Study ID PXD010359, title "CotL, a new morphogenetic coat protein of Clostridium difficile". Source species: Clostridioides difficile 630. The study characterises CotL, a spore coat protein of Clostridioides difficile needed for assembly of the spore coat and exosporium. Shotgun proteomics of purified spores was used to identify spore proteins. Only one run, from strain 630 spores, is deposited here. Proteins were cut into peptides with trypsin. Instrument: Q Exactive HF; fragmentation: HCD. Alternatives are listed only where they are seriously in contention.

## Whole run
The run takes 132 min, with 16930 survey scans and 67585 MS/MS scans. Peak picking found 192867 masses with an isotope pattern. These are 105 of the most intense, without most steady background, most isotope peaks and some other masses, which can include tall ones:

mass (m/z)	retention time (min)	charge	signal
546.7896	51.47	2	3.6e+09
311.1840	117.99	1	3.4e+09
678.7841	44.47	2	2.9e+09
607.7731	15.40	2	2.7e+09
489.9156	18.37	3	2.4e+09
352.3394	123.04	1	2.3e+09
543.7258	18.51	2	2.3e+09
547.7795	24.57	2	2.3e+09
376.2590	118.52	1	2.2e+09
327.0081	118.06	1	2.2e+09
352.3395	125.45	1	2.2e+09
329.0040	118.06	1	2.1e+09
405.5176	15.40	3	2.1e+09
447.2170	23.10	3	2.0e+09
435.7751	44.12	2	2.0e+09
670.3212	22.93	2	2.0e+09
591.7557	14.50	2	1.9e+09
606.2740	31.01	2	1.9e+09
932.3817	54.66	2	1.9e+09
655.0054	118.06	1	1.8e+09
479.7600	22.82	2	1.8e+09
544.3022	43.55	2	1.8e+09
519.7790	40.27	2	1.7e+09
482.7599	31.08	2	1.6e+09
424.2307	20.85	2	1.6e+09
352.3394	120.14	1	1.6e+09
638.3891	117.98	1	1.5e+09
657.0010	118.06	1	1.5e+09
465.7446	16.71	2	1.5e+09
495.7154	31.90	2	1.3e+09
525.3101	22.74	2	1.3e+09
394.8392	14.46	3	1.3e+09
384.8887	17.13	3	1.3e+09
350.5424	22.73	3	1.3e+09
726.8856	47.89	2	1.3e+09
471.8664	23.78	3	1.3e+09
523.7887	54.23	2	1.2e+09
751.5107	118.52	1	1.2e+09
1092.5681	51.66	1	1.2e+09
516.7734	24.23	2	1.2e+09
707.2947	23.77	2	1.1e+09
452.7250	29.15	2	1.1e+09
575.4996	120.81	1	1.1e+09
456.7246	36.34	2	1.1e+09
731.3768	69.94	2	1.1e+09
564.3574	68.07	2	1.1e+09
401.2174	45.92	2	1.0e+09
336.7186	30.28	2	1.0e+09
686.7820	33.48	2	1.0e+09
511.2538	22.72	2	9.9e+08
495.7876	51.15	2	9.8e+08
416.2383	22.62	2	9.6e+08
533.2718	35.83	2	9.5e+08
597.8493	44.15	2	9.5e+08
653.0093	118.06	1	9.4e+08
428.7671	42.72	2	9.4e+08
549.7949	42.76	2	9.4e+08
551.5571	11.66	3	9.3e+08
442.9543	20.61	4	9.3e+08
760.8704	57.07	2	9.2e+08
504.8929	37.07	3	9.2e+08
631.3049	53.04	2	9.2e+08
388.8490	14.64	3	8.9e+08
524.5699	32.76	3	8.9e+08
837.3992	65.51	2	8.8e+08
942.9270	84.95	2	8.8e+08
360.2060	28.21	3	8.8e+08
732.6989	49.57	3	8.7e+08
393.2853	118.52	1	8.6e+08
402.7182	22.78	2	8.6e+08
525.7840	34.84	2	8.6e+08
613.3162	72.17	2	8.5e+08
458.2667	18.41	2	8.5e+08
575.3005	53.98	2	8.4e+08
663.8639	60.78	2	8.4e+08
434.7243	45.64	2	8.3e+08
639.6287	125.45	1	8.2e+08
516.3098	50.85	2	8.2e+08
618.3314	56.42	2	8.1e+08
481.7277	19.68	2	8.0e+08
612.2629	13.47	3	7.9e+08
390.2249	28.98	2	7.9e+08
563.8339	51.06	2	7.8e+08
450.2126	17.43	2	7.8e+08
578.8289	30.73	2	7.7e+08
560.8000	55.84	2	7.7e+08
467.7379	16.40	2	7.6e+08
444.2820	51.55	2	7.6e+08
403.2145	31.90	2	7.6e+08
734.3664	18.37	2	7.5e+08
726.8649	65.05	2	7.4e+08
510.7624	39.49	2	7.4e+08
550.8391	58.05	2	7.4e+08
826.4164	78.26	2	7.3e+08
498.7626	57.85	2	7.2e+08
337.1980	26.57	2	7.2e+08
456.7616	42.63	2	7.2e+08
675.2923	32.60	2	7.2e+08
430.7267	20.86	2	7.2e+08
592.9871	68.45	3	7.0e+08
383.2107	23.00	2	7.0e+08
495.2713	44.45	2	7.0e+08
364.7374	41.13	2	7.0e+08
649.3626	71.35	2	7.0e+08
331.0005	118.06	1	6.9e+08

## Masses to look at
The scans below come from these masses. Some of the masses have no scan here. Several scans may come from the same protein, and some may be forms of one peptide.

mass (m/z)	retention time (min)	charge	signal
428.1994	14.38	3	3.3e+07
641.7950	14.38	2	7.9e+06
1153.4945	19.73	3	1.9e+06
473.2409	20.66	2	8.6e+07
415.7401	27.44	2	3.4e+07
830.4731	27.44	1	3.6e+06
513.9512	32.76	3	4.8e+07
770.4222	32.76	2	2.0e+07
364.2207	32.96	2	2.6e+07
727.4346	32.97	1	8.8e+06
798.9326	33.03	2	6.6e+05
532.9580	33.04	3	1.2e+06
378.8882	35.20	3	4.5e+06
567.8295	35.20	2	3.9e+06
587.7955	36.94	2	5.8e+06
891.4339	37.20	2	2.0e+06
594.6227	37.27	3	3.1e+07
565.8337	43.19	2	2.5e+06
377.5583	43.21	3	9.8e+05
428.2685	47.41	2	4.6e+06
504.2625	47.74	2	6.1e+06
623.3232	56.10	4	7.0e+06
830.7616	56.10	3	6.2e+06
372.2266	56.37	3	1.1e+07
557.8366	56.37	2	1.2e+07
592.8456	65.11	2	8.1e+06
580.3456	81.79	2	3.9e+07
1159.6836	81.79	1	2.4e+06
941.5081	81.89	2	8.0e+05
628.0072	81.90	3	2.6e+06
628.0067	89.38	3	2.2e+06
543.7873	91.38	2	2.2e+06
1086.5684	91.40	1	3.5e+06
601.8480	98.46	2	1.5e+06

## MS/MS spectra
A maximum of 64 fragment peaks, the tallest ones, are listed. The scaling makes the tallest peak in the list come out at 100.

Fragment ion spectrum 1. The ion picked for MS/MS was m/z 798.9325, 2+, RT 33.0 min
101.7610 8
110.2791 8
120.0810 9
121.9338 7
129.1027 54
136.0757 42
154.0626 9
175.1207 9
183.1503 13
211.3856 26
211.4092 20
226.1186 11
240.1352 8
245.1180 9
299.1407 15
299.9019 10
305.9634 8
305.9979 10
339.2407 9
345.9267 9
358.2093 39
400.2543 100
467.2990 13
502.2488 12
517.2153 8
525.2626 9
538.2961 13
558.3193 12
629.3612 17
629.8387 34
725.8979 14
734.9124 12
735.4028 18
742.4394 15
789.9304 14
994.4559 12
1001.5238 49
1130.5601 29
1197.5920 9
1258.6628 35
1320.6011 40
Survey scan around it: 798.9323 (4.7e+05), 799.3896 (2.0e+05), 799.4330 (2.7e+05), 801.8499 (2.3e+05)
Sequences that fit:
1. [Carbamidomethyl]-APIKESGDIAGTPGVK: 0.85
2. something unlisted: 0.15
From: Phosphate propanoyltransferase (CD630_26830, Q183B8)
Peak annotations:
y(1)-H2O: 129.1027
b(2): 226.1186
internal PIK: 339.2407
y(4): 400.2543
b(4): 467.2990
y(6): 558.3193
y(7): 629.3612
y(13)++: 629.8387
y(15)-H2O++: 725.8979
y(15)++: 734.9124
y(8): 742.4394
parent-H2O++: 789.9304
y(11): 1001.5238
y(12): 1130.5601
b(12): 1197.5920
y(13): 1258.6628

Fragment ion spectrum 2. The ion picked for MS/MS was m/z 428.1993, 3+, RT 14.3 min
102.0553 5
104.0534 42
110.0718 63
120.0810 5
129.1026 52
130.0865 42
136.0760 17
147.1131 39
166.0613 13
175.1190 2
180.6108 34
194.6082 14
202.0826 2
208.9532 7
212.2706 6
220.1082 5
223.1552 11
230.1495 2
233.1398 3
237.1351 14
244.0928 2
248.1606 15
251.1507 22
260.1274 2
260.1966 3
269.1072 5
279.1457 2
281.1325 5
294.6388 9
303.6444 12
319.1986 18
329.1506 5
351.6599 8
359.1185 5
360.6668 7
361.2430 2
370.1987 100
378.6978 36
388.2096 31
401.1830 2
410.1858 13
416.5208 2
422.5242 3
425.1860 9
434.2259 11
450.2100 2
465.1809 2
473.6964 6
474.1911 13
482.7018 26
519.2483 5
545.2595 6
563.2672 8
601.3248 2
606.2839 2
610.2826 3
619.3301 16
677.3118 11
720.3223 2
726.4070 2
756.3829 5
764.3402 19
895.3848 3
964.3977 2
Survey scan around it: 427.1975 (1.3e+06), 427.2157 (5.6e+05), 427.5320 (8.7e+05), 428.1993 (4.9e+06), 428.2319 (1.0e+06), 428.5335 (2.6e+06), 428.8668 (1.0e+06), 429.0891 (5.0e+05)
Sequences that fit:
1. HIHMSNEDATK: 0.99
From: Phosphate propanoyltransferase (CD630_26830, Q183B8)
Peak annotations:
immonium E: 102.0553
immonium M: 104.0534
immonium H: 110.0718
y(1)-H2O: 129.1026
y(1)-NH3: 130.0865
y(1): 147.1131
b(3)++: 194.6082
internal SN: 202.0826
a(2): 223.1552
y(2)-H2O: 230.1495
b(2)-H2O: 233.1398
internal NE: 244.0928
y(2): 248.1606
b(2): 251.1507
b(4)++: 260.1274
internal HM: 269.1072
b(5)-H2O++: 294.6388
b(5)++: 303.6444
y(3): 319.1986
b(6)-H2O++: 351.6599
internal NED: 359.1185
b(6)++: 360.6668
b(3)-H2O: 370.1987
b(3): 388.2096
parent-NH3+++: 422.5242
b(7)++: 425.1860
y(4): 434.2259
b(8)-H2O++: 473.6964
b(8)-NH3++: 474.1911
b(8)++: 482.7018
b(4): 519.2483
y(5)-H2O: 545.2595
y(5): 563.2672
b(5): 606.2839
y(6): 677.3118
b(6): 720.3223
y(7): 764.3402
y(8): 895.3848
b(8): 964.3977

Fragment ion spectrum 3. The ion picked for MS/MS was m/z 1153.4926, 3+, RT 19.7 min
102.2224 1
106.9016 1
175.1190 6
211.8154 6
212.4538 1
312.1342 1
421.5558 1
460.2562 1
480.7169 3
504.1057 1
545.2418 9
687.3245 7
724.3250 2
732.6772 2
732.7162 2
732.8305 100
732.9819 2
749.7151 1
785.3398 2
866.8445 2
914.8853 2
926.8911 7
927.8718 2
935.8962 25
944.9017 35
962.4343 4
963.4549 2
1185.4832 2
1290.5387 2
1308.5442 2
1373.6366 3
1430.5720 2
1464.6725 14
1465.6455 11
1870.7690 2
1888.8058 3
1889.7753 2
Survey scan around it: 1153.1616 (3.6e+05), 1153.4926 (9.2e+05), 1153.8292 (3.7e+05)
Sequences that fit: no peptide assigned

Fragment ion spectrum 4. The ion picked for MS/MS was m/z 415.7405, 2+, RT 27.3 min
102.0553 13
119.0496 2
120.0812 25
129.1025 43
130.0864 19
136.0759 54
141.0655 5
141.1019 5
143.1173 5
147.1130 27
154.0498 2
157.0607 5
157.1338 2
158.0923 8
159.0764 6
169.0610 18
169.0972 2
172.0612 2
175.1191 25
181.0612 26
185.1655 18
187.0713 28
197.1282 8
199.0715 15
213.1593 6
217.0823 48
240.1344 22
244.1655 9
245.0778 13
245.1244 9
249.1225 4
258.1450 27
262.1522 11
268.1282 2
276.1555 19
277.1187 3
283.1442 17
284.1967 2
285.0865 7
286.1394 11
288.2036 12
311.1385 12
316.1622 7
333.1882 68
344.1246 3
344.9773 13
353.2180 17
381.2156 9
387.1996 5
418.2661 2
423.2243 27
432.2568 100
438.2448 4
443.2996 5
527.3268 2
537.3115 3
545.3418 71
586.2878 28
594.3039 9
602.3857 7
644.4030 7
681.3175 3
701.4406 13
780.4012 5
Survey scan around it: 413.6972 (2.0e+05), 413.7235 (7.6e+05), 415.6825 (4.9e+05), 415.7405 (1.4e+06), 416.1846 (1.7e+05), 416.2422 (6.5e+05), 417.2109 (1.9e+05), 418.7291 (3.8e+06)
Sequences that fit:
1. EGVIVASR: 0.99
From: Phosphate propanoyltransferase (CD630_26830, Q183B8)
Peak annotations:
a(1): 102.0553
y(1)-NH3: 158.0923
a(2): 159.0764
b(2)-H2O: 169.0610
y(1): 175.1191
internal VI-CO: 185.1655
b(2): 187.0713
internal VI: 213.1593
y(2)-NH3: 245.1244
a(3): 258.1450
y(2): 262.1522
b(3)-H2O: 268.1282
internal IVA: 284.1967
b(3): 286.1394
y(3)-NH3: 316.1622
y(3): 333.1882
b(4)-H2O: 381.2156
y(4): 432.2568
y(5)-H2O: 527.3268
y(5): 545.3418
y(6): 644.4030

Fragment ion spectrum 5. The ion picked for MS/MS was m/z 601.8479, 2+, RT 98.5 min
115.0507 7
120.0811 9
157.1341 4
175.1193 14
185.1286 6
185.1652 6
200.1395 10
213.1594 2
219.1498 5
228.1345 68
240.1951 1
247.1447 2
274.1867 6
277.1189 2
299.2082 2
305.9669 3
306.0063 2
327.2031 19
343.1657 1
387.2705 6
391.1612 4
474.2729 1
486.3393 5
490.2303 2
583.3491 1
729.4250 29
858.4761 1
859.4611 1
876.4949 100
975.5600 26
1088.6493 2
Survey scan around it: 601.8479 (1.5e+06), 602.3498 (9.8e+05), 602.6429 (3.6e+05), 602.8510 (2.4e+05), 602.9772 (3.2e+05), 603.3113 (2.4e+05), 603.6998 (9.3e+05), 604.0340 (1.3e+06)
Sequences that fit:
1. [Carbamyl]-ALVFENVLVR: 0.90
From: Phosphate propanoyltransferase (CD630_26830, Q183B8)
Peak annotations:
b(1): 115.0507
immonium F: 120.0811
y(1): 175.1193
internal LV-CO: 185.1652
a(2): 200.1395
internal LV: 213.1594
internal VF-CO: 219.1498
b(2): 228.1345
internal VF: 247.1447
y(2): 274.1867
internal FE: 277.1189
a(3): 299.2082
b(3): 327.2031
y(3): 387.2705
internal FEN: 391.1612
b(4): 474.2729
y(4): 486.3393
internal VFEN: 490.2303
y(5)-NH3: 583.3491
y(6): 729.4250
y(7)-H2O: 858.4761
y(7)-NH3: 859.4611
y(7): 876.4949
y(8): 975.5600
y(9): 1088.6493

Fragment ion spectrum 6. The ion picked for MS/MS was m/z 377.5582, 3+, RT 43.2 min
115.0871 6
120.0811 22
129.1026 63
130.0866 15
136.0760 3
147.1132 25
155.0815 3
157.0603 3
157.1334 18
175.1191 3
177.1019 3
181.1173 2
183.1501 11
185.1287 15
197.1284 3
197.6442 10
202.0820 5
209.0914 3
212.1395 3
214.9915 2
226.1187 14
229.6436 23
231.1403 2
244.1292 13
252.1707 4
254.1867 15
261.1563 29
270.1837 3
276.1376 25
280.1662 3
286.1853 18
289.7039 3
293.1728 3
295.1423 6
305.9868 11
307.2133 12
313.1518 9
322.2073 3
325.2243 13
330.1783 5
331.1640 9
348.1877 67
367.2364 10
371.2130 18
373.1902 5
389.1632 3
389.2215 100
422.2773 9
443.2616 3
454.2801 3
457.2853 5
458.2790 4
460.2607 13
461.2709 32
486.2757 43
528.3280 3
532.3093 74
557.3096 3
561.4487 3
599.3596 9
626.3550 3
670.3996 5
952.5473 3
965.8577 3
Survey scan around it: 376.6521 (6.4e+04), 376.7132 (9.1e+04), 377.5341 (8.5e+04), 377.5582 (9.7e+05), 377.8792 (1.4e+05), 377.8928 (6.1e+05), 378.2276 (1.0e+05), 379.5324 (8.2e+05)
Sequences that fit:
1. M[Oxidation]KLPIALSNK: 0.99
From: Phosphate propanoyltransferase (CD630_26830, Q183B8)
Peak annotations:
y(1)-H2O: 129.1026
y(1)-NH3: 130.0866
y(1): 147.1132
internal IA-CO: 157.1334
internal IA: 185.1287
internal SN: 202.0820
b(2)-CH4SO: 212.1395
y(4)++: 231.1403
y(2)-NH3: 244.1292
y(2): 261.1563
b(2): 276.1376
b(3)-CH4SO: 325.2243
y(3)-H2O: 330.1783
y(3)-NH3: 331.1640
y(3): 348.1877
b(3)-H2O: 371.2130
b(3): 389.2215
b(4)-CH4SO: 422.2773
y(4)-H2O: 443.2616
a(4): 458.2790
y(4): 461.2709
b(4): 486.2757
y(5): 532.3093
b(5): 599.3596
b(6): 670.3996

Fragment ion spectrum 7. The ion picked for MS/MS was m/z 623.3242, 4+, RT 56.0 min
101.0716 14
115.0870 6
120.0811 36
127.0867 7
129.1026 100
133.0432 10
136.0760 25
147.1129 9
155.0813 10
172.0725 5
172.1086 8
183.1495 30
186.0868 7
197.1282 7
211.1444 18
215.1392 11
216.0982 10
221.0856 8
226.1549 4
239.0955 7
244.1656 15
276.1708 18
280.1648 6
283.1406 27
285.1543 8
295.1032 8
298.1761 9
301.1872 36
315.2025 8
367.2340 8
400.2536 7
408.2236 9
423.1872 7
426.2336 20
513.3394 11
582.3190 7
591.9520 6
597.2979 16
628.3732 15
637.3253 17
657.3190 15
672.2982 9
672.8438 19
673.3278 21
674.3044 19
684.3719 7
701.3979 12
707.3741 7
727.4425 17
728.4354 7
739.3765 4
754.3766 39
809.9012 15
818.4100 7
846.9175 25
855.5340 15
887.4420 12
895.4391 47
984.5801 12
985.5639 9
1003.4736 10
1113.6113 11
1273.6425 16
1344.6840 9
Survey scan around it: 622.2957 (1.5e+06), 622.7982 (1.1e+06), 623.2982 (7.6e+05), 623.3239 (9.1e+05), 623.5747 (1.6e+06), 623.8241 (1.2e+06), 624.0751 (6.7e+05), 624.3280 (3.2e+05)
Sequences that fit:
1. FKPLSQPGQYAC[Carbamidomethyl]EEKVDLVGPK: 0.99
From: Phosphate propanoyltransferase (CD630_26830, Q183B8)
Peak annotations:
immonium Q: 101.0716
immonium F: 120.0811
internal PG-CO: 127.0867
y(1)-H2O: 129.1026
immonium C(cam): 133.0432
immonium Y: 136.0760
y(1): 147.1129
internal PG: 155.0813
internal PL-CO: 183.1495
internal GQ: 186.0868
internal PL: 211.1444
internal SQ: 216.0982
y(2)-H2O: 226.1549
y(2): 244.1656
b(2): 276.1708
internal PLS-H2O: 280.1648
internal QPG: 283.1406
internal PLS: 298.1761
y(3): 301.1872
internal LVGP: 367.2340
y(4): 400.2536
internal PLSQ: 426.2336
y(5): 513.3394
y(16)+++: 597.2979
y(6): 628.3732
y(11)++: 637.3253
y(12)++: 672.8438
b(6)-NH3: 684.3719
b(6): 701.3979
y(7): 727.4425
y(13)++: 754.3766
y(14)-NH3++: 809.9012
y(14)++: 818.4100
y(15)++: 846.9175
y(8): 855.5340
y(16)++: 895.4391
y(9): 984.5801
y(10): 1113.6113
y(11): 1273.6425
y(12): 1344.6840

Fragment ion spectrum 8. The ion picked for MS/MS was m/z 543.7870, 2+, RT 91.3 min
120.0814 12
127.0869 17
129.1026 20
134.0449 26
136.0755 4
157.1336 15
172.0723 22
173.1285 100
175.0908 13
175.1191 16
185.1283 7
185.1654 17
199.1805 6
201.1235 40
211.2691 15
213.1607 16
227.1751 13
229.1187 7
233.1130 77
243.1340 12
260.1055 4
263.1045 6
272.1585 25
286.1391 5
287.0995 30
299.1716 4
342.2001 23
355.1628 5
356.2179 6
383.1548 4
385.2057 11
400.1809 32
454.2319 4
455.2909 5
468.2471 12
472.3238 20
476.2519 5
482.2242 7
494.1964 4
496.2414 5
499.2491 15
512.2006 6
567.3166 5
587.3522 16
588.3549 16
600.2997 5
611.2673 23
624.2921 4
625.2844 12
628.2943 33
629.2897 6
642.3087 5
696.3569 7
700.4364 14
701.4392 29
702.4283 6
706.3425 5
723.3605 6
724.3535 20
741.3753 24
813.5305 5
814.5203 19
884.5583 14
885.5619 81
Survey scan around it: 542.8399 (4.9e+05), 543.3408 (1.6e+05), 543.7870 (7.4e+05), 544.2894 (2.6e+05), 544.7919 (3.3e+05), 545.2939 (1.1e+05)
Sequences that fit:
1. NGDLVELIVD: 0.99
From: Phosphate propanoyltransferase (CD630_26830, Q183B8)
Peak annotations:
y(1): 134.0449
b(2): 172.0723
y(2): 233.1130
internal GDL: 286.1391
b(3): 287.0995
internal LVE: 342.2001
internal ELI: 356.2179
b(4)-NH3: 383.1548
internal GDLV: 385.2057
b(4): 400.1809
b(5)-NH3: 482.2242
b(5): 499.2491
a(6): 600.2997
b(6)-NH3: 611.2673
b(6): 628.2943
b(7)-H2O: 723.3605
b(7)-NH3: 724.3535
b(7): 741.3753

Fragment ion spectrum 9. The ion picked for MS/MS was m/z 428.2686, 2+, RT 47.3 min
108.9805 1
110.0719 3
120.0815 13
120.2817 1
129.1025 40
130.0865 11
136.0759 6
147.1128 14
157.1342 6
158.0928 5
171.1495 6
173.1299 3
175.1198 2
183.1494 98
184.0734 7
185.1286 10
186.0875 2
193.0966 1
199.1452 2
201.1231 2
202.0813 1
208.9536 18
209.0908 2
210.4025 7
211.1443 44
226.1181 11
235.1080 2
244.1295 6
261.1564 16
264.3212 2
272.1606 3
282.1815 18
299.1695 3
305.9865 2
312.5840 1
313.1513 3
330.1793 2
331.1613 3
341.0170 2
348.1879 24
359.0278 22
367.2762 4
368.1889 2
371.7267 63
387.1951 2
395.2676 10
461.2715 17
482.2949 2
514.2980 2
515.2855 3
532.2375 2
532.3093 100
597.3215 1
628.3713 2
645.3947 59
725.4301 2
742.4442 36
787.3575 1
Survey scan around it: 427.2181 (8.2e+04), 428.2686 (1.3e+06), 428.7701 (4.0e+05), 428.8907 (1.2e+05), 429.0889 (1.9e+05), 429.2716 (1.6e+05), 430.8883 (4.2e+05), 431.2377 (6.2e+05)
Compared with scan 6, this peptide measures about 275.13 Da lighter. Shared peaks include that scan's y(1), y(2), y(3), y(4) and y(5). Moved by the same mass: scan 6's b(4) to 211.1443 (b(2) here), b(6) to 395.2676 (b(4) here).
Sequences that fit:
1. LPIALSNK: 0.99
From: Phosphate propanoyltransferase (CD630_26830, Q183B8)
Peak annotations:
y(1)-H2O: 129.1025
y(1)-NH3: 130.0865
y(1): 147.1128
internal IA-CO: 157.1342
internal LS-CO: 173.1299
a(2): 183.1494
internal SN-H2O: 184.0734
internal IA: 185.1286
internal LS: 201.1231
internal SN: 202.0813
b(2): 211.1443
y(2)-NH3: 244.1295
y(2): 261.1564
internal ALS: 272.1606
internal PIA: 282.1815
y(3)-H2O: 330.1793
y(3)-NH3: 331.1613
y(3): 348.1879
y(7)++: 371.7267
b(4): 395.2676
y(4): 461.2715
internal PIALS: 482.2949
y(5)-H2O: 514.2980
y(5)-NH3: 515.2855
y(5): 532.3093
y(6)-NH3: 628.3713
y(6): 645.3947
y(7): 742.4442

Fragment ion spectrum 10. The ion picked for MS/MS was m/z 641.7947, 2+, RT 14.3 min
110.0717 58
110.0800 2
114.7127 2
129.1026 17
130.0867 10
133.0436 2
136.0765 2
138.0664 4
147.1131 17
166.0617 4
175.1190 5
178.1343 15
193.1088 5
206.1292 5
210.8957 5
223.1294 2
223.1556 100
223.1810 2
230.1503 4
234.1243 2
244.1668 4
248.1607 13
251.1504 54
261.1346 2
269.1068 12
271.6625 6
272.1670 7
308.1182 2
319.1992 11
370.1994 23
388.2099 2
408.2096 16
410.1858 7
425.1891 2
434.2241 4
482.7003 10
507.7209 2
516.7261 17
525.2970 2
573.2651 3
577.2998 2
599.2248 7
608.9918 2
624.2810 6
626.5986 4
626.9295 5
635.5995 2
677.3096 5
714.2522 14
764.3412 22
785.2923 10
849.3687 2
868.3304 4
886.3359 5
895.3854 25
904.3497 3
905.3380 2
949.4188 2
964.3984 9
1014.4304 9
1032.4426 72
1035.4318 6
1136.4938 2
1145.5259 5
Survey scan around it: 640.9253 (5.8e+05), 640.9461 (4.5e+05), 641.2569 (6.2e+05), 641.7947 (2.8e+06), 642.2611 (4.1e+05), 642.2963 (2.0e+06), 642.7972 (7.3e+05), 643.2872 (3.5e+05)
The same neutral mass as scan 2, at another charge and at about the same time. Shared peaks include scan 2's b(8)++, y(1), y(2), y(3), y(4), y(6), y(7) and y(8).
Sequences that fit:
1. HIHMSNEDATK: 0.99
From: Phosphate propanoyltransferase (CD630_26830, Q183B8)
Peak annotations:
immonium H: 110.0717
y(1)-H2O: 129.1026
y(1)-NH3: 130.0867
y(1): 147.1131
a(2): 223.1556
y(2)-H2O: 230.1503
y(2): 248.1607
b(2): 251.1504
internal HM: 269.1068
y(3): 319.1992
b(3)-H2O: 370.1994
b(3): 388.2099
b(7)++: 425.1891
y(4): 434.2241
b(8)++: 482.7003
y(9)-H2O++: 507.7209
y(9)++: 516.7261
y(10)++: 573.2651
y(6): 677.3096
y(7): 764.3412
b(7): 849.3687
y(8): 895.3854
b(8): 964.3984
y(9)-H2O: 1014.4304
y(9): 1032.4426
b(9): 1035.4318
b(10): 1136.4938
y(10): 1145.5259

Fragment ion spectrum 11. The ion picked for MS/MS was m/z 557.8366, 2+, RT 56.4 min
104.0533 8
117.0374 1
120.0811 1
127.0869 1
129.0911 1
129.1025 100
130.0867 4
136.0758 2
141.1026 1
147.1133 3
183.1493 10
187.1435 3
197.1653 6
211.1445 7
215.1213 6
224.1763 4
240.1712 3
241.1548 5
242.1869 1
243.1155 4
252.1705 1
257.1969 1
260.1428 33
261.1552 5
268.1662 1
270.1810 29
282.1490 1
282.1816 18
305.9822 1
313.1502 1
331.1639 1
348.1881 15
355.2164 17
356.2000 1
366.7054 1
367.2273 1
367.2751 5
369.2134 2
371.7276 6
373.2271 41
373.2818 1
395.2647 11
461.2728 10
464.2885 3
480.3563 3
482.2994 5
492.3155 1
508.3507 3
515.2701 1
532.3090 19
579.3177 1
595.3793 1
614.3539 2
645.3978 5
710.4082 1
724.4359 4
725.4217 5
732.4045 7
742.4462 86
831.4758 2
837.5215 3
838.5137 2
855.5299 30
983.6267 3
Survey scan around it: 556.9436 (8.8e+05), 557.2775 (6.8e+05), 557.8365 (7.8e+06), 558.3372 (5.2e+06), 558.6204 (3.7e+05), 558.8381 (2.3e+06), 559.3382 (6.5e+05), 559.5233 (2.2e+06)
Compared with scan 6, this peptide measures about 15.99 Da lighter. Recurring here: that scan's y(1), y(2), y(3), y(4) and y(5). Shifted by that mass: scan 6's b(2) to 260.1428, b(3) to 373.2271.
Sequences that fit:
1. MKLPIALSNK: 0.99
From: Phosphate propanoyltransferase (CD630_26830, Q183B8)
Peak annotations:
immonium M: 104.0533
y(1)-H2O: 129.1025
y(1)-NH3: 130.0867
y(1): 147.1133
internal LP-CO: 183.1493
internal LP: 211.1445
internal KL: 242.1869
b(2)-NH3: 243.1155
b(2): 260.1428
y(2): 261.1552
internal PIA: 282.1816
y(3)-NH3: 331.1639
y(3): 348.1881
b(3)-H2O: 355.2164
b(3)-NH3: 356.2000
y(7)++: 371.7276
b(3): 373.2271
internal LPIA: 395.2647
y(4): 461.2728
internal PIALS: 482.2994
y(9)++: 492.3155
y(5): 532.3090
y(6): 645.3978
y(7)-H2O: 724.4359
y(7)-NH3: 725.4217
y(7): 742.4462
y(8)-H2O: 837.5215
y(8): 855.5299
y(9): 983.6267

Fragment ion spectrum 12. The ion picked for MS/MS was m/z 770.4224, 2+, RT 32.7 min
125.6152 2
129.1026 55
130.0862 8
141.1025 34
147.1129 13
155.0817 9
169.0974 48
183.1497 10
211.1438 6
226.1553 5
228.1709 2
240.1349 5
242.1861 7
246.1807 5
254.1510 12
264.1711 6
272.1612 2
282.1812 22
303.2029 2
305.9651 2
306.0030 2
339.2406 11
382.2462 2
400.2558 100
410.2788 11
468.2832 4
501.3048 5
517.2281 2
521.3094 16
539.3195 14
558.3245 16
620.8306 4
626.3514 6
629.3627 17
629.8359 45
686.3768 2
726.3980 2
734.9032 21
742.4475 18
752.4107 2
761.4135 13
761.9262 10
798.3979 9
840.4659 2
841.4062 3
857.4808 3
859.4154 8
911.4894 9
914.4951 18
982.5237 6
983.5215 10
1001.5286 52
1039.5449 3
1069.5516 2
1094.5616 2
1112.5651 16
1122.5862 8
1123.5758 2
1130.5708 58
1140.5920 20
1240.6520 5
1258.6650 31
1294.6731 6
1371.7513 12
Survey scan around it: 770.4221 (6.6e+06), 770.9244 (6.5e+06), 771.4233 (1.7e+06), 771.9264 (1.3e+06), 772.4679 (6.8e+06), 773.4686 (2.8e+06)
Relative to scan 1, the neutral mass is about 57.02 Da lighter. Shared peaks include that scan's y(6), y(7), y(8), y(11), y(12), y(13), y(13)++ and y(15)++. Shifted by that mass: scan 1's b(2) to 169.0974, b(4) to 410.2788, b(12) to 1140.5920.
Sequences that fit:
1. APIKESGDIAGTPGVK: 0.99
From: Phosphate propanoyltransferase (CD630_26830, Q183B8)
Peak annotations:
y(1)-H2O: 129.1026
y(1)-NH3: 130.0862
a(2): 141.1025
y(1): 147.1129
internal PG: 155.0817
b(2): 169.0974
internal PI-CO: 183.1497
internal PI: 211.1438
y(2)-H2O: 228.1709
internal IK: 242.1861
y(2): 246.1807
internal PGV: 254.1510
b(3)-H2O: 264.1711
b(3): 282.1812
y(3): 303.2029
internal PIK: 339.2406
y(4)-H2O: 382.2462
y(4): 400.2558
b(4): 410.2788
internal PIKE: 468.2832
y(5): 501.3048
b(5)-H2O: 521.3094
b(5): 539.3195
y(6): 558.3245
y(13)-H2O++: 620.8306
b(6): 626.3514
y(7): 629.3627
y(13)++: 629.8359
y(14)++: 686.3768
y(15)-NH3++: 726.3980
y(15)++: 734.9032
y(8): 742.4475
parent-H2O++: 761.4135
b(8): 798.3979
y(9): 857.4808
b(9): 911.4894
y(10): 914.4951
b(10): 982.5237
y(11)-H2O: 983.5215
y(11): 1001.5286
b(11): 1039.5449
y(12)-H2O: 1112.5651
b(12)-H2O: 1122.5862
y(12): 1130.5708
b(12): 1140.5920
y(13)-H2O: 1240.6520
y(13): 1258.6650
b(14): 1294.6731
y(14): 1371.7513

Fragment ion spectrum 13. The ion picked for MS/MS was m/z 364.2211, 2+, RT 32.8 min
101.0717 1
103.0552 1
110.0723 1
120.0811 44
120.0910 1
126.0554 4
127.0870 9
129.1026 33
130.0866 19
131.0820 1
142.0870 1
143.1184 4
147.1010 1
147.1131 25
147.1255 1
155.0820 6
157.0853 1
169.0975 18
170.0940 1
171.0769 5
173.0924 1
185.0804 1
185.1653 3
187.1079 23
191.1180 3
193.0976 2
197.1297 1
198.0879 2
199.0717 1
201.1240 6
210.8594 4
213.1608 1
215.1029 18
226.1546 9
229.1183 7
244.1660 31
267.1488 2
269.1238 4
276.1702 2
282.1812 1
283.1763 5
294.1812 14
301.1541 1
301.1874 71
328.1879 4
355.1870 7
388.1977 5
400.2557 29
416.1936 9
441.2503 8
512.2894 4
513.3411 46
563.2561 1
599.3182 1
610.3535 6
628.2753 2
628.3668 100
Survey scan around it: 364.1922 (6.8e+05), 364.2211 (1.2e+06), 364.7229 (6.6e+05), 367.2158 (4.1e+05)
Against scan 7, this peptide measures about 1762.84 Da lighter. Shared peaks include that scan's y(1), y(2), y(3), y(4), y(5) and y(6).
Sequences that fit:
1. VDLVGPK: 0.99
From: Phosphate propanoyltransferase (CD630_26830, Q183B8)
Peak annotations:
internal GP-CO: 127.0870
y(1)-H2O: 129.1026
y(1)-NH3: 130.0866
y(1): 147.1131
internal GP: 155.0820
internal LV-CO: 185.1653
a(2): 187.1079
internal DL-CO: 201.1240
internal LV: 213.1608
b(2): 215.1029
y(2)-H2O: 226.1546
internal DL: 229.1183
y(2): 244.1660
y(3)-H2O: 283.1763
y(3): 301.1874
b(3): 328.1879
y(4): 400.2557
y(5): 513.3411
y(6)-H2O: 610.3535
y(6): 628.3668

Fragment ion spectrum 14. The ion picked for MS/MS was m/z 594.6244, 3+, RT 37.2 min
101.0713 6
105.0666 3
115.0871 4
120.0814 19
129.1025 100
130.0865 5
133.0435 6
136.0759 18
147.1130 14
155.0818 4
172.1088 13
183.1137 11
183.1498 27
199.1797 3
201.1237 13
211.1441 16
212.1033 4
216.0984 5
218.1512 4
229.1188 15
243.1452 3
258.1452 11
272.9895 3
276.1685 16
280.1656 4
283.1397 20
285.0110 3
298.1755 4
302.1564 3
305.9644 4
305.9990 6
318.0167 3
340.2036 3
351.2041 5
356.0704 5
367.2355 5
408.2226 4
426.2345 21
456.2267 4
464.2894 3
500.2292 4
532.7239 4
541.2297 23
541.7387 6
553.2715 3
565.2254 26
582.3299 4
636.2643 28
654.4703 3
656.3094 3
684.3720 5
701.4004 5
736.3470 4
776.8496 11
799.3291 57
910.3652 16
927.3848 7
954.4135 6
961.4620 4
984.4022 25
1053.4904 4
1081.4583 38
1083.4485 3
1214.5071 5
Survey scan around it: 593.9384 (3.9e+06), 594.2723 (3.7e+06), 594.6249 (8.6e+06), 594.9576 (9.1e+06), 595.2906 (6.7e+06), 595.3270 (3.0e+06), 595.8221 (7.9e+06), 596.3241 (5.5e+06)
Compared with scan 7, the neutral mass is about 708.42 Da lighter. Recurring here: that scan's b(2), b(6) and y(1). Moved by the same mass, divided by the ion's charge: scan 7's y(11) to 565.2254 (y(4) here), y(12) to 636.2643 (y(5) here), y(16)++ to 541.2297 (y(9)++ here).
Sequences that fit:
1. FKPLSQPGQYAC[Carbamidomethyl]EEK: 0.99
From: Phosphate propanoyltransferase (CD630_26830, Q183B8)
Peak annotations:
immonium Q: 101.0713
immonium F: 120.0814
y(1)-H2O: 129.1025
y(1)-NH3: 130.0865
immonium C(cam): 133.0435
immonium Y: 136.0759
y(1): 147.1130
internal PG: 155.0818
internal LS-H2O: 183.1137
internal PL-CO: 183.1498
internal LS: 201.1237
internal PL: 211.1441
internal SQ: 216.0984
y(2)-H2O: 258.1452
b(2): 276.1685
internal PLS-H2O: 280.1656
internal QPG: 283.1397
internal PLS: 298.1755
b(6)++: 351.2041
internal PLSQ: 426.2345
y(9)-NH3++: 532.7239
y(9)++: 541.2297
y(4): 565.2254
y(5): 636.2643
b(6)-NH3: 684.3720
b(6): 701.4004
y(6): 799.3291
y(7)-NH3: 910.3652
y(7): 927.3848
y(8): 984.4022
y(9): 1081.4583

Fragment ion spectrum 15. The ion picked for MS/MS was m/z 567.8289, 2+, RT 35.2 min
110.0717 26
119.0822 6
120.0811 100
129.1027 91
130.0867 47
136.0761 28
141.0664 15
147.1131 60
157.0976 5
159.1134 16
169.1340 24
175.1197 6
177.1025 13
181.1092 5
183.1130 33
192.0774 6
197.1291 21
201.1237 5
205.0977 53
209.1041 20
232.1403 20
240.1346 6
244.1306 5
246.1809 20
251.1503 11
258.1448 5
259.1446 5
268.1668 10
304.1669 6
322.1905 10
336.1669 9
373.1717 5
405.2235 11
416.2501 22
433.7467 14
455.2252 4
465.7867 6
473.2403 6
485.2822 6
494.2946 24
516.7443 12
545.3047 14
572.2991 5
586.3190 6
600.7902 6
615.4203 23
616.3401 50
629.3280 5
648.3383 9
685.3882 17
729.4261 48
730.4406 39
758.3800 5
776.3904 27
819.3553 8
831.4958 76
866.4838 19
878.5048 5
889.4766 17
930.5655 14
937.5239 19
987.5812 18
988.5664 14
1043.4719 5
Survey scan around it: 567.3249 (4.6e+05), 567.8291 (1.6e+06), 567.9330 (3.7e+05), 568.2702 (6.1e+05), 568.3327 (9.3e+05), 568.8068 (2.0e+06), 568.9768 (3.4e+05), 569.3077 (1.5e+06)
Sequences that fit:
1. FGVTDKQIVK: 0.99
From: Phosphate propanoyltransferase (CD630_26830, Q183B8)
Peak annotations:
immonium F: 120.0811
y(1)-H2O: 129.1027
y(1)-NH3: 130.0867
y(1): 147.1131
internal GV: 157.0976
a(2): 177.1025
internal VT-H2O: 183.1130
internal VT: 201.1237
b(2): 205.0977
internal GVT-H2O: 240.1346
internal DK: 244.1306
y(2): 246.1809
internal GVT: 258.1448
b(3): 304.1669
internal GVTD: 373.1717
y(7)++: 416.2501
y(8)++: 465.7867
y(9)-H2O++: 485.2822
y(9)++: 494.2946
y(5): 615.4203
b(6): 648.3383
y(6): 730.4406
b(7)-H2O: 758.3800
b(7): 776.3904
y(7): 831.4958
b(8): 889.4766
y(8): 930.5655
y(9): 987.5812

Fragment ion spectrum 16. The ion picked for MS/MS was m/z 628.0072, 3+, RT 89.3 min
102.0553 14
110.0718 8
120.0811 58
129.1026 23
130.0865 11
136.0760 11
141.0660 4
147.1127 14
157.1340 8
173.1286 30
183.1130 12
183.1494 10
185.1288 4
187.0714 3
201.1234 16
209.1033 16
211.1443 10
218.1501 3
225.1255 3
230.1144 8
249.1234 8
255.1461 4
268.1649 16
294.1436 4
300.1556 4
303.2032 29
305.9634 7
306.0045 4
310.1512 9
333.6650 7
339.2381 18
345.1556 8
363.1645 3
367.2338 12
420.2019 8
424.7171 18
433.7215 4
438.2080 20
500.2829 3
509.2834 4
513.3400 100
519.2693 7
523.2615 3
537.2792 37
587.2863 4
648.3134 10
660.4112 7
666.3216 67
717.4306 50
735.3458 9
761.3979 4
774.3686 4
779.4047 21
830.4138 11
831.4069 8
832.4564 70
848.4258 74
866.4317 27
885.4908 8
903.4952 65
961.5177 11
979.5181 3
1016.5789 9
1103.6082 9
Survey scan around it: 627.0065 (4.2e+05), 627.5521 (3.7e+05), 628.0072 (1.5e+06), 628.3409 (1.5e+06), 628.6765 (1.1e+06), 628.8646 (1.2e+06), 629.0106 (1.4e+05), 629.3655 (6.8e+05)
Sequences that fit:
1. AHTQVEISLADGFPLGVK: 0.99
From: Phosphate propanoyltransferase (CD630_26830, Q183B8)
Peak annotations:
immonium E: 102.0553
immonium H: 110.0718
immonium F: 120.0811
y(1)-H2O: 129.1026
y(1)-NH3: 130.0865
y(1): 147.1127
internal LA-CO: 157.1340
internal IS-CO: 173.1286
internal IS-H2O: 183.1130
internal PL-CO: 183.1494
internal LA: 185.1288
internal AD: 187.0714
internal IS: 201.1234
b(2): 209.1033
internal PL: 211.1443
internal TQ: 230.1144
internal PLG: 268.1649
internal LAD: 300.1556
y(3): 303.2032
b(3): 310.1512
b(6)++: 333.6650
internal PLGV: 367.2338
b(4)-H2O: 420.2019
b(8)-H2O++: 424.7171
b(8)++: 433.7215
b(4): 438.2080
y(10)-NH3++: 500.2829
a(5): 509.2834
y(5): 513.3400
b(5)-H2O: 519.2693
b(5): 537.2792
b(6)-H2O: 648.3134
y(6): 660.4112
b(6): 666.3216
y(7): 717.4306
b(7)-H2O: 761.3979
b(7): 779.4047
y(8): 832.4564
b(8)-H2O: 848.4258
b(8): 866.4317
y(9)-H2O: 885.4908
y(9): 903.4952
b(9)-H2O: 961.5177
b(9): 979.5181
y(10): 1016.5789
y(11): 1103.6082

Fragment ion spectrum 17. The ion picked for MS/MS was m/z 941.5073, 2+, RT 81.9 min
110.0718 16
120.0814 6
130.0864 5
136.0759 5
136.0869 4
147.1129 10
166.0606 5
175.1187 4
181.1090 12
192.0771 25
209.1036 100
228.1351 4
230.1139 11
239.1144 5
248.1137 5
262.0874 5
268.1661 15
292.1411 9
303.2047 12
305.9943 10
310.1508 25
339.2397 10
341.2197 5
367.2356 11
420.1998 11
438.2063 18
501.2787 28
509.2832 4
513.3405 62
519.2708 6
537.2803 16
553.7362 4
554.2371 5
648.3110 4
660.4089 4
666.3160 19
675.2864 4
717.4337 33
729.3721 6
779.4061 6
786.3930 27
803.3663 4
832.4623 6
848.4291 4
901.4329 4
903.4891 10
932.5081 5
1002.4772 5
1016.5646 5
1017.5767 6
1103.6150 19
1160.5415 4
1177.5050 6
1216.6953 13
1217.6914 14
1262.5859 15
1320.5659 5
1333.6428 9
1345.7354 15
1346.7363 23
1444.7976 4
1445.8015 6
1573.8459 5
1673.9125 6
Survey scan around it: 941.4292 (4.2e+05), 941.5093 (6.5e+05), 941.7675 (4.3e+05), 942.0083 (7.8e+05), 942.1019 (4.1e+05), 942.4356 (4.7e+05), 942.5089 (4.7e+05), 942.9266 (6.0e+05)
Same neutral mass as scan 16, at another charge, but 7 min earlier. Shared peaks include that scan's y(3), y(5), y(6), y(7), y(8), y(9), y(10) and y(11).
Sequences that fit:
1. AHTQVEISLADGFPLGVK: 0.99
From: Phosphate propanoyltransferase (CD630_26830, Q183B8)
Peak annotations:
immonium H: 110.0718
immonium F: 120.0814
y(1)-NH3: 130.0864
y(1): 147.1129
a(2): 181.1090
b(2): 209.1036
internal QV: 228.1351
internal TQ: 230.1139
internal HT: 239.1144
internal PLG: 268.1661
b(3)-H2O: 292.1411
y(3): 303.2047
b(3): 310.1508
internal PLGV: 367.2356
b(4)-H2O: 420.1998
b(4): 438.2063
a(5): 509.2832
y(5): 513.3405
b(5)-H2O: 519.2708
b(5): 537.2803
b(6)-H2O: 648.3110
y(6): 660.4089
b(6): 666.3160
y(7): 717.4337
b(7): 779.4061
y(8): 832.4623
b(8)-H2O: 848.4291
y(9): 903.4891
parent-H2O++: 932.5081
y(10): 1016.5646
y(10) M+1: 1017.5767
y(11): 1103.6150
y(12): 1216.6953
y(12) M+1: 1217.6914
y(13): 1345.7354
y(13) M+1: 1346.7363
y(14): 1444.7976
y(14) M+1: 1445.8015
y(16): 1673.9125

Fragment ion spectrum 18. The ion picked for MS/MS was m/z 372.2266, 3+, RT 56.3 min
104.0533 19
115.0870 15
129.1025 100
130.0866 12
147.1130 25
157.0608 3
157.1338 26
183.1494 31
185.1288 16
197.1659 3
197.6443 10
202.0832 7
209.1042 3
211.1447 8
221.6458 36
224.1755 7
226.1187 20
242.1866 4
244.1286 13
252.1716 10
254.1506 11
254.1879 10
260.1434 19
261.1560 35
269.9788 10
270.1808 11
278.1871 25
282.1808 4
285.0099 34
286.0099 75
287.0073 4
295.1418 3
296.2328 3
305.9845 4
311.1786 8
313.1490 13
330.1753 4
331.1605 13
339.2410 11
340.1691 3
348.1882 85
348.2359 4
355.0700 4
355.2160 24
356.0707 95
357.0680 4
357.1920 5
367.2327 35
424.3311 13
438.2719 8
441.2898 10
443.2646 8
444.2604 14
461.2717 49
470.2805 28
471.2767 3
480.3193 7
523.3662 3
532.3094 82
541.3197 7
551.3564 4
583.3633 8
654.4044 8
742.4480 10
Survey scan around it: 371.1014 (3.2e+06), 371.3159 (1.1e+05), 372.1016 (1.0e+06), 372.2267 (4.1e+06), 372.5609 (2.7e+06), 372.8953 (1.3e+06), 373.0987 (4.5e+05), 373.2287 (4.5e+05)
Same neutral mass as scan 11, in a different charge state and at about the same time. Shared peaks include scan 11's b(2), y(1), y(2), y(3), y(4), y(5) and y(7).
Sequences that fit:
1. MKLPIALSNK: 0.99
From: Phosphate propanoyltransferase (CD630_26830, Q183B8)
Peak annotations:
immonium M: 104.0533
y(1)-H2O: 129.1025
y(1)-NH3: 130.0866
y(1): 147.1130
y(2)-NH3: 244.1286
b(2): 260.1434
y(2): 261.1560
internal PIA: 282.1808
y(3)-H2O: 330.1753
y(3)-NH3: 331.1605
internal KLP: 339.2410
y(3): 348.1882
b(3)-H2O: 355.2160
y(4)-H2O: 443.2646
y(4): 461.2717
b(4): 470.2805
y(5): 532.3094
b(5): 583.3633
b(6): 654.4044
y(7): 742.4480

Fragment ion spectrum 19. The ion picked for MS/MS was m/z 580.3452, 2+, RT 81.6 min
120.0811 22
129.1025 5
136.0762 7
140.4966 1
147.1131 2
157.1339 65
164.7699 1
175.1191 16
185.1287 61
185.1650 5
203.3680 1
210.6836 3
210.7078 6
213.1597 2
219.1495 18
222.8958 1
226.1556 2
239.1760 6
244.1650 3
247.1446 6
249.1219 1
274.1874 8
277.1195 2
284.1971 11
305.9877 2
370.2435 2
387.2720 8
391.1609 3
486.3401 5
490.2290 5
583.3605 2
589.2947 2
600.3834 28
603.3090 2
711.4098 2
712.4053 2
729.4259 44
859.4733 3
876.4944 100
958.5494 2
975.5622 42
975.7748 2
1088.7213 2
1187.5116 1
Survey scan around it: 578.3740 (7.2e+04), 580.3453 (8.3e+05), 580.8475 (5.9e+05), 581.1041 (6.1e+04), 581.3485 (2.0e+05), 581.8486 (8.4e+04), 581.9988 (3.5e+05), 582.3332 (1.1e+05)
Compared with scan 5, the neutral mass is about 43.01 Da lighter. The peaks in common include scan 5's y(1), y(2), y(3), y(4), y(6), y(7) and y(8). Moved by the same mass: scan 5's b(2) to 185.1287, b(3) to 284.1971.
Sequences that fit:
1. ALVFENVLVR: 0.99
From: Phosphate propanoyltransferase (CD630_26830, Q183B8)
Peak annotations:
immonium F: 120.0811
a(2): 157.1339
y(1): 175.1191
b(2): 185.1287
internal LV-CO: 185.1650
internal LV: 213.1597
internal VF-CO: 219.1495
internal VF: 247.1446
internal FE-CO: 249.1219
y(2): 274.1874
internal FE: 277.1195
b(3): 284.1971
y(3)-NH3: 370.2435
y(3): 387.2720
internal FEN: 391.1609
y(4): 486.3401
internal VFEN: 490.2290
y(5)-NH3: 583.3605
y(5): 600.3834
y(6)-H2O: 711.4098
y(6)-NH3: 712.4053
y(6): 729.4259
y(7)-NH3: 859.4733
y(7): 876.4944
y(8): 975.5622

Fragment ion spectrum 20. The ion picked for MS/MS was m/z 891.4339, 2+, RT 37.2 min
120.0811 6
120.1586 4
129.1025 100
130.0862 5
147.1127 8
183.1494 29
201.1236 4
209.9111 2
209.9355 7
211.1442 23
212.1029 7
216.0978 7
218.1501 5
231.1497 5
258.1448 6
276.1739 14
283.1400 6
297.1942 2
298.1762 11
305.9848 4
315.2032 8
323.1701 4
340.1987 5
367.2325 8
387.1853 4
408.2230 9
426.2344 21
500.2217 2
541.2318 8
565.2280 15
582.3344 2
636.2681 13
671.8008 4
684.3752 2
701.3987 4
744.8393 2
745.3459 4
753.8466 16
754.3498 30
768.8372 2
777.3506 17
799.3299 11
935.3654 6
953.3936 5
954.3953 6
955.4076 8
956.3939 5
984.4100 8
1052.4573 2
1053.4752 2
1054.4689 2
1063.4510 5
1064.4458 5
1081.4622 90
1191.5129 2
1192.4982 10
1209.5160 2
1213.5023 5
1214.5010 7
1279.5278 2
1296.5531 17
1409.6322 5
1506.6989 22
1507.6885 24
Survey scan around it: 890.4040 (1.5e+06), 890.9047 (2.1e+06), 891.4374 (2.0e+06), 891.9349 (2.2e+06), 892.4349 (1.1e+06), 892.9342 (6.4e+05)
Same neutral mass as scan 14, in a different charge state and at about the same time. The peaks in common include scan 14's b(6), y(1), y(4), y(5), y(6), y(8), y(9) and y(9)++.
Sequences that fit:
1. FKPLSQPGQYAC[Carbamidomethyl]EEK: 0.99
From: Phosphate propanoyltransferase (CD630_26830, Q183B8)
Peak annotations:
immonium F: 120.0811
y(1)-H2O: 129.1025
y(1)-NH3: 130.0862
y(1): 147.1127
internal PL-CO: 183.1494
internal LS: 201.1236
internal PL: 211.1442
internal SQ: 216.0978
y(2)-H2O: 258.1448
b(2): 276.1739
internal QPG: 283.1400
internal PLS: 298.1762
y(3)-H2O: 387.1853
internal PLSQ: 426.2344
y(9)++: 541.2318
y(4): 565.2280
y(5): 636.2681
b(6)-NH3: 684.3752
b(6): 701.3987
b(13)-NH3++: 745.3459
b(13)++: 753.8466
y(6): 799.3299
y(8): 984.4100
y(9)-H2O: 1063.4510
y(9)-NH3: 1064.4458
y(9): 1081.4622
y(10)-H2O: 1191.5129
y(10)-NH3: 1192.4982
y(10): 1209.5160
y(11)-NH3: 1279.5278
y(11): 1296.5531
y(12): 1409.6322
b(13): 1506.6989

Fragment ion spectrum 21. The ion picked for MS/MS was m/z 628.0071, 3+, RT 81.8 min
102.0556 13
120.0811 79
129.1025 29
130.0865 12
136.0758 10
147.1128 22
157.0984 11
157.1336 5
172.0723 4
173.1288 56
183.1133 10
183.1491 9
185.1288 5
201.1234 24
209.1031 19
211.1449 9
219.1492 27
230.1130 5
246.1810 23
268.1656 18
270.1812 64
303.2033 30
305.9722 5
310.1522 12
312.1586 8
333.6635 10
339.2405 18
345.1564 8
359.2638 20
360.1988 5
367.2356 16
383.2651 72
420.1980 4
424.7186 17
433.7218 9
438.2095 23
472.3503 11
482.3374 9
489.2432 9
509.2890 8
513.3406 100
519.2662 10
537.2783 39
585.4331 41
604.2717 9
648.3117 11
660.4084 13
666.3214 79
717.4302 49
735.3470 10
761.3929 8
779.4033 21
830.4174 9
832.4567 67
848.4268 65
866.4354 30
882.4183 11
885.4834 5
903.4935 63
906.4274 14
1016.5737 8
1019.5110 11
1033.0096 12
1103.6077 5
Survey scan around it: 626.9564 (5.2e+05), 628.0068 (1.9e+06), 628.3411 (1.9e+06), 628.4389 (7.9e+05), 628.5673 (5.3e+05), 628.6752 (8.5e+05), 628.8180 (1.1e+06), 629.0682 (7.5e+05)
The same precursor as scan 16, but 7 min earlier. The peaks in common include scan 16's y(3), y(5), y(6), y(7), y(8), y(9), y(10) and y(11).
Sequences that fit:
1. AHTQVEISLADGFPLGVK: 0.99
From: Phosphate propanoyltransferase (CD630_26830, Q183B8)
Peak annotations:
immonium E: 102.0556
immonium F: 120.0811
y(1)-H2O: 129.1025
y(1)-NH3: 130.0865
y(1): 147.1128
internal GV: 157.0984
internal LA-CO: 157.1336
internal IS-CO: 173.1288
internal IS-H2O: 183.1133
internal PL-CO: 183.1491
internal LA: 185.1288
internal IS: 201.1234
b(2): 209.1031
internal PL: 211.1449
internal TQ: 230.1130
y(2): 246.1810
internal PLG: 268.1656
internal LGV: 270.1812
y(3): 303.2033
b(3): 310.1522
b(6)++: 333.6635
internal PLGV: 367.2356
b(4)-H2O: 420.1980
b(8)-H2O++: 424.7186
b(8)++: 433.7218
b(4): 438.2095
y(5): 513.3406
b(5)-H2O: 519.2662
b(5): 537.2783
b(6)-H2O: 648.3117
y(6): 660.4084
b(6): 666.3214
y(7): 717.4302
b(7)-H2O: 761.3929
b(7): 779.4033
y(8): 832.4567
b(8)-H2O: 848.4268
b(8): 866.4354
y(9)-H2O: 885.4834
y(9): 903.4935
y(10): 1016.5737
y(11): 1103.6077

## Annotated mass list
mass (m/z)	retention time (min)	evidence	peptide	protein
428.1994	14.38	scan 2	HIHMSNEDATK	Phosphate propanoyltransferase (Q183B8)
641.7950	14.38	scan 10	HIHMSNEDATK	Phosphate propanoyltransferase (Q183B8)
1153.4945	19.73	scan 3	unassigned	-
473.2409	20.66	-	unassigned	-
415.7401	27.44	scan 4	EGVIVASR	Phosphate propanoyltransferase (Q183B8)
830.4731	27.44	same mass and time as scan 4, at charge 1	EGVIVASR	Phosphate propanoyltransferase (Q183B8)
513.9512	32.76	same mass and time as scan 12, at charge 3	APIKESGDIAGTPGVK	Phosphate propanoyltransferase (Q183B8)
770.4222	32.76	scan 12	APIKESGDIAGTPGVK	Phosphate propanoyltransferase (Q183B8)
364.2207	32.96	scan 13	VDLVGPK	Phosphate propanoyltransferase (Q183B8)
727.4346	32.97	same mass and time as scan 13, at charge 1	VDLVGPK	Phosphate propanoyltransferase (Q183B8)
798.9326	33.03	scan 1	[Carbamidomethyl]-APIKESGDIAGTPGVK	Phosphate propanoyltransferase (Q183B8)
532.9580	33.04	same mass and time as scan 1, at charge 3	[Carbamidomethyl]-APIKESGDIAGTPGVK	Phosphate propanoyltransferase (Q183B8)
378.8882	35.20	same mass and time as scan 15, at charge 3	FGVTDKQIVK	Phosphate propanoyltransferase (Q183B8)
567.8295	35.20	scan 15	FGVTDKQIVK	Phosphate propanoyltransferase (Q183B8)
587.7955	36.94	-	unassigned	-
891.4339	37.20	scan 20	FKPLSQPGQYAC[Carbamidomethyl]EEK	Phosphate propanoyltransferase (Q183B8)
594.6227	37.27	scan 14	FKPLSQPGQYAC[Carbamidomethyl]EEK	Phosphate propanoyltransferase (Q183B8)
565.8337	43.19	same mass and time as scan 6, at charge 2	M[Oxidation]KLPIALSNK	Phosphate propanoyltransferase (Q183B8)
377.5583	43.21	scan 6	M[Oxidation]KLPIALSNK	Phosphate propanoyltransferase (Q183B8)
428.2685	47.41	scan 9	LPIALSNK	Phosphate propanoyltransferase (Q183B8)
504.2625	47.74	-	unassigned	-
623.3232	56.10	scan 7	FKPLSQPGQYAC[Carbamidomethyl]EEKVDLVGPK	Phosphate propanoyltransferase (Q183B8)
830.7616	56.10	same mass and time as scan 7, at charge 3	FKPLSQPGQYAC[Carbamidomethyl]EEKVDLVGPK	Phosphate propanoyltransferase (Q183B8)
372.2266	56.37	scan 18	MKLPIALSNK	Phosphate propanoyltransferase (Q183B8)
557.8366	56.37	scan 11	MKLPIALSNK	Phosphate propanoyltransferase (Q183B8)
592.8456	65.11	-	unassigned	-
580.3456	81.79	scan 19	ALVFENVLVR	Phosphate propanoyltransferase (Q183B8)
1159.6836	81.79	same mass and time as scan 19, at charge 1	ALVFENVLVR	Phosphate propanoyltransferase (Q183B8)
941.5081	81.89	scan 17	AHTQVEISLADGFPLGVK	Phosphate propanoyltransferase (Q183B8)
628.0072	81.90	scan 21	AHTQVEISLADGFPLGVK	Phosphate propanoyltransferase (Q183B8)
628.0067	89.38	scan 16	AHTQVEISLADGFPLGVK	Phosphate propanoyltransferase (Q183B8)
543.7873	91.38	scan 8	NGDLVELIVD	Phosphate propanoyltransferase (Q183B8)
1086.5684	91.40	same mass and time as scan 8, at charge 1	NGDLVELIVD	Phosphate propanoyltransferase (Q183B8)
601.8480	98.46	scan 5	[Carbamyl]-ALVFENVLVR	Phosphate propanoyltransferase (Q183B8)

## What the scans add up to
- Scans 1, 2, 4, 5, 6, 7, 8, 9, 10, 11, 12, 13, 14, 15, 16, 17, 18, 19, 20 and 21: 12 peptides of Phosphate propanoyltransferase (CD630_26830, Q183B8). These scans cover residues 1-10, 32-53, 67-100, 112-140, 148-157 and 180-189 of its 189 residues.